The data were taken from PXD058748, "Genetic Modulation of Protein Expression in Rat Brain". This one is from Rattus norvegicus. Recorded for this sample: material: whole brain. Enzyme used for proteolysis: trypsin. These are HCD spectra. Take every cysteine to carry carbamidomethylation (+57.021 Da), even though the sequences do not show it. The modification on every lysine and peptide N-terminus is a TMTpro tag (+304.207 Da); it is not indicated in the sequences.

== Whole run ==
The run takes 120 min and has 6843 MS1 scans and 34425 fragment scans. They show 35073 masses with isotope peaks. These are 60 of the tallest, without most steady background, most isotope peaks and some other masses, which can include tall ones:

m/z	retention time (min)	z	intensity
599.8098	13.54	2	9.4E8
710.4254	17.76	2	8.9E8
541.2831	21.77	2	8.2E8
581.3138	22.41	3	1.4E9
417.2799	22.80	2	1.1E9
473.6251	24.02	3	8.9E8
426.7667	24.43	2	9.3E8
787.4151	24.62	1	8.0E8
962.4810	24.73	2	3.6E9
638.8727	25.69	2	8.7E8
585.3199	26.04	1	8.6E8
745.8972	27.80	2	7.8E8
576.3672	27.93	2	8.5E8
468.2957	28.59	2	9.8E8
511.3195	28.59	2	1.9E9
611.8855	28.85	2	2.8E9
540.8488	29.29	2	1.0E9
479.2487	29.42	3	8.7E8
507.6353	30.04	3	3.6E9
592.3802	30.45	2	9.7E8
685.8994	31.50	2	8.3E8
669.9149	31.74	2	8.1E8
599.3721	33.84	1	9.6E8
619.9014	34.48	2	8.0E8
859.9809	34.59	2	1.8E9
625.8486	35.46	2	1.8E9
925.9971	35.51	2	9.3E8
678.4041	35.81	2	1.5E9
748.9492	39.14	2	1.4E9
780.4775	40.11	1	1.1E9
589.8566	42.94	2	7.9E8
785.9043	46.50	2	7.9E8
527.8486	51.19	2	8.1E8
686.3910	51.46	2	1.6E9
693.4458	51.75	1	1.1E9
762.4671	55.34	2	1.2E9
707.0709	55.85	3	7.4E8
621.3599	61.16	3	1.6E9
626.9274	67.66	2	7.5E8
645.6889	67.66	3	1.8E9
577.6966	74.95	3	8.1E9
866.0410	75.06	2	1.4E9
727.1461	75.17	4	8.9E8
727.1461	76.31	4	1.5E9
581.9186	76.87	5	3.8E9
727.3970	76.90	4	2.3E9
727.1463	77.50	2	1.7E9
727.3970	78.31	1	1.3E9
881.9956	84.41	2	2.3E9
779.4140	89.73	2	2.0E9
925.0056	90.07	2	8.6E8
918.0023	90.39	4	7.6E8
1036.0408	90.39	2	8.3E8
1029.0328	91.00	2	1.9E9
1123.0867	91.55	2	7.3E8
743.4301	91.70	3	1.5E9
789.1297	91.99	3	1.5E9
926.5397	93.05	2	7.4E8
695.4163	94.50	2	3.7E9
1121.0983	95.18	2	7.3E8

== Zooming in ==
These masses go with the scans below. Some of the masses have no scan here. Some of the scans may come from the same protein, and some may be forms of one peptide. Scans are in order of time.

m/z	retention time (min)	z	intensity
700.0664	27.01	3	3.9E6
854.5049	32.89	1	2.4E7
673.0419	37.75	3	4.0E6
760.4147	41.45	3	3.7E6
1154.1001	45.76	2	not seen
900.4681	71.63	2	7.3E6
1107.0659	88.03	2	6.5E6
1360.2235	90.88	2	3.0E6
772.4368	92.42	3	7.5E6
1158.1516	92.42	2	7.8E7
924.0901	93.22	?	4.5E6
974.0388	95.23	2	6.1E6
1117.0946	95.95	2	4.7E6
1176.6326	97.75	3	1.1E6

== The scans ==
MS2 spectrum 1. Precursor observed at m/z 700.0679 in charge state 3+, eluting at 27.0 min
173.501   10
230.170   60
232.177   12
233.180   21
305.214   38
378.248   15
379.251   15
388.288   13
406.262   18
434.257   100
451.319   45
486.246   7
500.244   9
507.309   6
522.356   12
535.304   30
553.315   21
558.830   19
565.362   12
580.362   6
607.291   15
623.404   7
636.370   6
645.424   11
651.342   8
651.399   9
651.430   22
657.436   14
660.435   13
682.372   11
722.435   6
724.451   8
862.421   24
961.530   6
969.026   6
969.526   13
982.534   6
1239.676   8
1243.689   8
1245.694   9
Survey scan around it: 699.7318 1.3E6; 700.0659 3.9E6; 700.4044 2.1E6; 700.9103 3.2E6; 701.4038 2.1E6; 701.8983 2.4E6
Peak labels:
- whole tag, 305.214
- b1, 406.262
- y1, 451.319
- y2, 522.356
- b4++, 558.830
- y3, 623.404
- y4, 724.451
- y6, 982.534
- b5, 1245.694
Candidates: {"TKYDEETTAK": "99%"}
Protein: Homeobox protein cut-like 1 (Cux1, P53565)

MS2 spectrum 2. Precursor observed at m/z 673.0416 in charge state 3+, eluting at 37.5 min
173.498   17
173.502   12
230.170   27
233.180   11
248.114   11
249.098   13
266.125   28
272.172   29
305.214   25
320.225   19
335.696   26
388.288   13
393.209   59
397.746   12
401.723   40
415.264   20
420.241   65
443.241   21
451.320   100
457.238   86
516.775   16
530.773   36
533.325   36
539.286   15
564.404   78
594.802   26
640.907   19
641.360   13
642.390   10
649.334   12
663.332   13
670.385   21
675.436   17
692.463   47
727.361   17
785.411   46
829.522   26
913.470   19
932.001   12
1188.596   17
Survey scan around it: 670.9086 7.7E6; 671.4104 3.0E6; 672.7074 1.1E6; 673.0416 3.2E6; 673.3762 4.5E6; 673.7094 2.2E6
Peak labels:
- internal-QH, 266.125
- whole tag, 305.214
- b3++, 335.696
- b4++, 393.209
- y4++, 415.264
- b1, 420.241
- y1, 451.320
- b5++, 457.238
- b6++, 530.773
- b2, 533.325
- y2, 564.404
- b7++, 594.802
- a3, 642.390
- b8++, 663.332
- b3, 670.385
- y3-NH3, 675.436
- y3, 692.463
- b9++, 727.361
- b4, 785.411
- y4, 829.522
- b5, 913.470
- b7, 1188.596
Candidates: {"DLHDQFQHQLK": "99%"}
Protein: Vacuolar protein sorting-associated protein 11 homolog (Vps11, D3ZTB4)

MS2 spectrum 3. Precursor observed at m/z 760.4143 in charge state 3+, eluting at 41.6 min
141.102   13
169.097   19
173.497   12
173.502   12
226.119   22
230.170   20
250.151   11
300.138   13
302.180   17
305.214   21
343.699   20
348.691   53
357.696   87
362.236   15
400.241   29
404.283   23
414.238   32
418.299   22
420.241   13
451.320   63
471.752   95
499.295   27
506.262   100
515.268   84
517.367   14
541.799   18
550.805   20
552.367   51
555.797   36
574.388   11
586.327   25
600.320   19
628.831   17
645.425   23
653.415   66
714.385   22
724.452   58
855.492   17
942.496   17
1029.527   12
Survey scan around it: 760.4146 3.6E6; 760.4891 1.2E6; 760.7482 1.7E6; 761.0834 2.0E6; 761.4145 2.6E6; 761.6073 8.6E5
Peak labels:
- internal-PA-CO, 141.102
- internal-PA, 169.097
- internal-AGP, 226.119
- b2++, 250.151
- internal-PAM, 300.138
- whole tag, 305.214
- b4-H2O++, 348.691
- b4++, 357.696
- b1, 362.236
- b5++, 414.238
- y1, 451.320
- b6++, 471.752
- b2, 499.295
- b7-H2O++, 506.262
- b7++, 515.268
- y2, 552.367
- b8-H2O++, 555.797
- b3, 586.327
- b9++, 600.320
- b10++, 628.831
- y3, 653.415
- b4, 714.385
- y4, 724.452
- y5, 855.492
- b6, 942.496
- b7, 1029.527
Candidates: {"GHSQIDSVAGPAMATTK": "99%"}
Protein: Diacylglycerol kinase (Dgkh, D3ZSZ6)

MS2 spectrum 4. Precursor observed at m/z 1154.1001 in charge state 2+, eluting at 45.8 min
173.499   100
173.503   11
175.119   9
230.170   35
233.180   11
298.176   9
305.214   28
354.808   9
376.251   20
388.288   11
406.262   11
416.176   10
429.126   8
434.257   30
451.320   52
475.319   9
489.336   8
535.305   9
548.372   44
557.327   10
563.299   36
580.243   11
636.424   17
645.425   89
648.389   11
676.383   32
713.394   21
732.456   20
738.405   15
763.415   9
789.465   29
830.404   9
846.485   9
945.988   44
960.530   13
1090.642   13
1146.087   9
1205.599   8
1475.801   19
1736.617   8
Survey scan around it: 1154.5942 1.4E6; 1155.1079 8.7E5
Peak labels:
- whole tag, 305.214
- a1, 406.262
- b1, 434.257
- y1, 451.320
- a2, 535.305
- y2, 548.372
- b2, 563.299
- y3, 645.425
- a3, 648.389
- b3, 676.383
- y4, 732.456
- b4, 789.465
- b5, 846.485
- b6, 960.530
Candidates: {"EELLGNEDEQNSPPK": "99%"}
Protein: Sister chromatid cohesion protein PDS5 homolog B (Pds5b, Q6TRW4)

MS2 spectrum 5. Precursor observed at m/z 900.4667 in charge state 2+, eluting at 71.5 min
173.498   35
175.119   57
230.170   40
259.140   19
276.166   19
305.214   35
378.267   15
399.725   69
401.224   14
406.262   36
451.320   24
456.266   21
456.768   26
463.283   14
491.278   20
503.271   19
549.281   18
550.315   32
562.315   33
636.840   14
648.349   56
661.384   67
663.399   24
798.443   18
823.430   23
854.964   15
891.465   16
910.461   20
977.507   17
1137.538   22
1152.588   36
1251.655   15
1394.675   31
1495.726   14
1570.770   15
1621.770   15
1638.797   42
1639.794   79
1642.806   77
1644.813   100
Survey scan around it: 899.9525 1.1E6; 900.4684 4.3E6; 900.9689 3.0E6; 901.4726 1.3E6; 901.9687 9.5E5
Peak labels:
- y1, 175.119
- y2-NH3, 259.140
- y2, 276.166
- whole tag, 305.214
- a1, 378.267
- b1, 406.262
- b2, 463.283
- y4, 549.281
- b3, 550.315
- y5, 648.349
- b4, 663.399
- b5, 823.430
- prec-H2O++, 891.465
- b6, 910.461
- y8, 977.507
- y9, 1137.538
- b8, 1152.588
- b9, 1251.655
- y12, 1394.675
Candidates: {"TGSLCSLEVCITR": "99%"}
Protein: Trafficking protein particle complex subunit 10 (Trappc10, F1MAQ4)

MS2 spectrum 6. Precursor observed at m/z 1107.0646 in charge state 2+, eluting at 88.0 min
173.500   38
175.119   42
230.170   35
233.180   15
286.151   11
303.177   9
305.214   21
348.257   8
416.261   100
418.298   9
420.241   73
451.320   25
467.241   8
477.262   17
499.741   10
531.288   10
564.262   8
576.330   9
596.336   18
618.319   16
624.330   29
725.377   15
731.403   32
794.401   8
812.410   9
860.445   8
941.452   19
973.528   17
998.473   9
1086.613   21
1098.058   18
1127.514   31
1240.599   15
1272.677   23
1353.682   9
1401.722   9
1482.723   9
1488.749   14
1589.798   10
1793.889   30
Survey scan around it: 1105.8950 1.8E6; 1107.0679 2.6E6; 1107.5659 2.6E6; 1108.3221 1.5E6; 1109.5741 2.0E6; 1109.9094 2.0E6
Peak labels:
- y1, 175.119
- y2-NH3, 286.151
- y2, 303.177
- whole tag, 305.214
- y3, 416.261
- b1, 420.241
- b2, 477.262
- y4, 531.288
- a3, 596.336
- y5, 618.319
- b3, 624.330
- b4, 725.377
- y6, 731.403
- b5-H2O, 794.401
- b5, 812.410
- y7, 860.445
- b6, 941.452
- y8, 973.528
- b7, 998.473
- y9, 1086.613
- prec-H2O++, 1098.058
- b8, 1127.514
- b9, 1240.599
- y11, 1272.677
- b10, 1353.682
- y12, 1401.722
- b11, 1482.723
- y13, 1488.749
- y14, 1589.798
- y16, 1793.889
Candidates: {"DGFTSEGEILEISDIQR": "99%"}
Protein: IgLON family member 5 (Iglon5, A0ABK0LA63)

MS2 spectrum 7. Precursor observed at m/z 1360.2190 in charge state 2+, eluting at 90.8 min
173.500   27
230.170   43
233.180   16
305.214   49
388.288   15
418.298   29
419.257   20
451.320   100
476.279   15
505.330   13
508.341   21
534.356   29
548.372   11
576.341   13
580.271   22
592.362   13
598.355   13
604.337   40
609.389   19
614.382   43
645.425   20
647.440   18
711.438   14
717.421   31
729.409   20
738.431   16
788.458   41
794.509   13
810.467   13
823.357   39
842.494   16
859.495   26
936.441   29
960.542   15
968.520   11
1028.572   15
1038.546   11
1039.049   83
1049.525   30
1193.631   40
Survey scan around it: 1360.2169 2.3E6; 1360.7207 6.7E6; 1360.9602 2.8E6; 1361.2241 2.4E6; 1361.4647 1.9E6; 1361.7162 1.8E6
Peak labels:
- whole tag, 305.214
- b1, 419.257
- y1, 451.320
- b2, 476.279
- y2-CH4SO, 534.356
- a3, 576.341
- y2, 598.355
- b3, 604.337
- y3-CH4SO, 647.440
- y3, 711.438
- b4, 717.421
- b5, 788.458
- y4-CH4SO, 794.509
- b6, 859.495
- b7, 960.542
Candidates: {"NGQLAATVETAGDSELFLM(ox)K": "90%"}
Protein: Fascin (Fscn1, P85845)

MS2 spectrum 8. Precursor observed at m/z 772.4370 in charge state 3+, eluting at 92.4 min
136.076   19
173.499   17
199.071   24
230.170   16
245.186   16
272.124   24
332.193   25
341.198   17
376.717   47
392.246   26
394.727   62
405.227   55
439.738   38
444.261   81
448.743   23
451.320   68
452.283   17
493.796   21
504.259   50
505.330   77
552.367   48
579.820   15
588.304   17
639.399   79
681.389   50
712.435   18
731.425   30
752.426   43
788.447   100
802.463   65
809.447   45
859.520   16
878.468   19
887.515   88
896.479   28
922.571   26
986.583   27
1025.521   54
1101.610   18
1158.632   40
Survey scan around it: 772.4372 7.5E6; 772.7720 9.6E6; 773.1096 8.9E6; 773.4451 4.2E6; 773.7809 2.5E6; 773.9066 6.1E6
Peak labels:
- Imm-Y, 136.076
- internal-VDG, 272.124
- b1, 392.246
- y1, 451.320
- b2, 505.330
- y2, 552.367
- y3, 639.399
- b4, 731.425
- b5, 788.447
- y4, 802.463
- a6, 859.520
- b6, 887.515
- b7, 986.583
- b8, 1101.610
- b9, 1158.632
Candidates: {"SLPEGVVDGIEIYSTK": "99%"}
Protein: Inter-alpha-trypsin inhibitor heavy chain H3 (Itih3, Q63416)

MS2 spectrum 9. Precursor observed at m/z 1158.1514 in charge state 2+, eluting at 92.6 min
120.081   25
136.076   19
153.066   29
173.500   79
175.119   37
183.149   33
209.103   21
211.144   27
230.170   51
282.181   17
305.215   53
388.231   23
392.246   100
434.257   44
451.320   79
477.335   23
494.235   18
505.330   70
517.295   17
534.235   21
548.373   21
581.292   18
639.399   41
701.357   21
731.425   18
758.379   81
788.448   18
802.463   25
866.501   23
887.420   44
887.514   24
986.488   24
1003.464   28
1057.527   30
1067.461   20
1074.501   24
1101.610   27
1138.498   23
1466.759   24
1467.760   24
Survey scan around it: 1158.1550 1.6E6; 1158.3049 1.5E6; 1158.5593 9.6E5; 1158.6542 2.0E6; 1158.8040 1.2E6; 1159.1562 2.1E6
Same neutral mass as scan 8, at another charge and at about the same time. Shared peaks include that scan's b2, b4, b5, b6, b8, y1, y3 and y4.
Peak labels:
- Imm-Y, 136.076
- whole tag, 305.215
- b1, 392.246
- y1, 451.320
- a2, 477.335
- b2, 505.330
- y3, 639.399
- b4, 731.425
- b5, 788.448
- y4, 802.463
- b6, 887.514
- b8, 1101.610
Candidates: {"SLPEGVVDGIEIYSTK": "99%"}
Protein: Inter-alpha-trypsin inhibitor heavy chain H3 (Itih3, Q63416)

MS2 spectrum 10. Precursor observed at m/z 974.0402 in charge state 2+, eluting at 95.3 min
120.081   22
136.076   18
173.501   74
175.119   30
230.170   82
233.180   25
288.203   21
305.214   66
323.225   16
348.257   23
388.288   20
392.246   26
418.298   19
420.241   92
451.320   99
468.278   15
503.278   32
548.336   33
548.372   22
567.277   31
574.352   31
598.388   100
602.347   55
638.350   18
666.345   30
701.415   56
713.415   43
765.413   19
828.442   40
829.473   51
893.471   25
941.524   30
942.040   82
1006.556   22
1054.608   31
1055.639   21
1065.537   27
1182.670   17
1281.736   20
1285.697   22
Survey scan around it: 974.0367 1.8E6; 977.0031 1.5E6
Peak labels:
- Imm-F, 120.081
- whole tag, 305.214
- a1, 392.246
- b1, 420.241
- y1, 451.320
- b2-CH4SO, 503.278
- b2, 567.277
- y2, 598.388
- b3-CH4SO, 602.347
- a3, 638.350
- b3, 666.345
- b4-CH4SO, 701.415
- y3, 713.415
- b4, 765.413
- y4, 828.442
- b5-CH4SO, 829.473
- b5, 893.471
- y5, 941.524
- prec-CH4SO++, 942.040
- b6, 1006.556
- y6, 1054.608
- b7-CH4SO, 1055.639
- y7, 1182.670
- y8, 1281.736
- b9-CH4SO, 1285.697
Candidates: {"DM(ox)VVQLIDDFK": "99%"}
Protein: non-specific serine/threonine protein kinase (Srpk2, A0A8I6GM61)

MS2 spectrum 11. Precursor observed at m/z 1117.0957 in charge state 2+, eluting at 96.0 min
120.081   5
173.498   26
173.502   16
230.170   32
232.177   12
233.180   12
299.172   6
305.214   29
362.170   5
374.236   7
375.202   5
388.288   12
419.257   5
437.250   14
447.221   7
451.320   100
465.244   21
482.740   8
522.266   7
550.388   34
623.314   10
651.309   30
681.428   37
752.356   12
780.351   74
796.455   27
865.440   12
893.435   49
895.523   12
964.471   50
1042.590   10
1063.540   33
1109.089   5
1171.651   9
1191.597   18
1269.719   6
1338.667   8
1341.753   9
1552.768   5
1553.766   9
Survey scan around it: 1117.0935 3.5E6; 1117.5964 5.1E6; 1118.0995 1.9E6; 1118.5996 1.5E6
Peak labels:
- Imm-F, 120.081
- internal-AVQ, 299.172
- whole tag, 305.214
- internal-FVD, 362.170
- internal-VQF, 375.202
- a1, 437.250
- y1, 451.320
- b1, 465.244
- b2, 522.266
- y2, 550.388
- a3, 623.314
- b3, 651.309
- y3, 681.428
- a4, 752.356
- b4, 780.351
- y4, 796.455
- a5, 865.440
- b5, 893.435
- y5, 895.523
- b6, 964.471
- y6, 1042.590
- b7, 1063.540
- b8, 1191.597
- y8, 1269.719
- b9, 1338.667
- b11, 1552.768
- b11 M+1, 1553.766
Candidates: {"CGEEIAVQFVDMVK": "99%"}
Protein: D-3-phosphoglycerate dehydrogenase (Phgdh, O08651)

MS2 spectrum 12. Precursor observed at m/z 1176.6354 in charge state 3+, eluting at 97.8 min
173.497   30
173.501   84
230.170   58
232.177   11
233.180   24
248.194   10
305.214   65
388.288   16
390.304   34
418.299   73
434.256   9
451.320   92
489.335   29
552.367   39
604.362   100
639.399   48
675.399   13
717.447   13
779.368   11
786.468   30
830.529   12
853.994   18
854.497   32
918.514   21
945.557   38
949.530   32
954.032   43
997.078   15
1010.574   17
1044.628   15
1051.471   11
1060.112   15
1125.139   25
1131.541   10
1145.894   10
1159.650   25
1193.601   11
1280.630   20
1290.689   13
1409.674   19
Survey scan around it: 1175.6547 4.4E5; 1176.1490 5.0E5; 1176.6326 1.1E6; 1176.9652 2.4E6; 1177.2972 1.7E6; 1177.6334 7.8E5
Peak labels:
- whole tag, 305.214
- a1, 390.304
- b1, 418.299
- y1, 451.320
- b2, 489.335
- y2, 552.367
- b3, 604.362
- y3, 639.399
- b4, 717.447
- y4, 786.468
- b5, 830.529
- b10++, 853.994
- b10++ M+1, 854.497
- b11++, 918.514
- b6, 945.557
- y5, 949.530
- b12++, 954.032
- b13++, 1010.574
- b7, 1044.628
- b14++, 1060.112
- b8, 1159.650
- y7, 1193.601
- y8, 1280.630
- y9, 1409.674
Candidates: {"LADLLDVDKDEALVESEDYFSTK": "99%"}
Protein: Trafficking protein particle complex subunit 10 (Trappc10, F1MAQ4)

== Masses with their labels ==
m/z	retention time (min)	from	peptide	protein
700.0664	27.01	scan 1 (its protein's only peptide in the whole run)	TKYDEETTAK	Cux1 (rests on one peptide)
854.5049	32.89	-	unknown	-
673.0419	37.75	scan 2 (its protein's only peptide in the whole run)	DLHDQFQHQLK	Vps11 (rests on one peptide)
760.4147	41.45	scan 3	GHSQIDSVAGPAMATTK	Dgkh
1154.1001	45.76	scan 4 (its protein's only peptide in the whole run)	EELLGNEDEQNSPPK	Pds5b (rests on one peptide)
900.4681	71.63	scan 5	TGSLCSLEVCITR	Trappc10
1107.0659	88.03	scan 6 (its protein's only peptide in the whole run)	DGFTSEGEILEISDIQR	Iglon5 (rests on one peptide)
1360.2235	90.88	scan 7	NGQLAATVETAGDSELFLM(ox)K	Fscn1
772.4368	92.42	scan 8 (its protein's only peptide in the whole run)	SLPEGVVDGIEIYSTK	Itih3 (rests on one peptide)
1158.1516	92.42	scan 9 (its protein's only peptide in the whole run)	SLPEGVVDGIEIYSTK	Itih3 (rests on one peptide)
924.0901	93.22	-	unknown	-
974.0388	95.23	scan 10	DM(ox)VVQLIDDFK	Srpk2
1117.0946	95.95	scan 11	CGEEIAVQFVDMVK	Phgdh
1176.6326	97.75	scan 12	LADLLDVDKDEALVESEDYFSTK	Trappc10

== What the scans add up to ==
- Scans 5 and 12: 2 peptides of Trafficking protein particle complex subunit 10 (Trappc10, F1MAQ4). These scans cover residues 1076-1111 of its 1259 residues.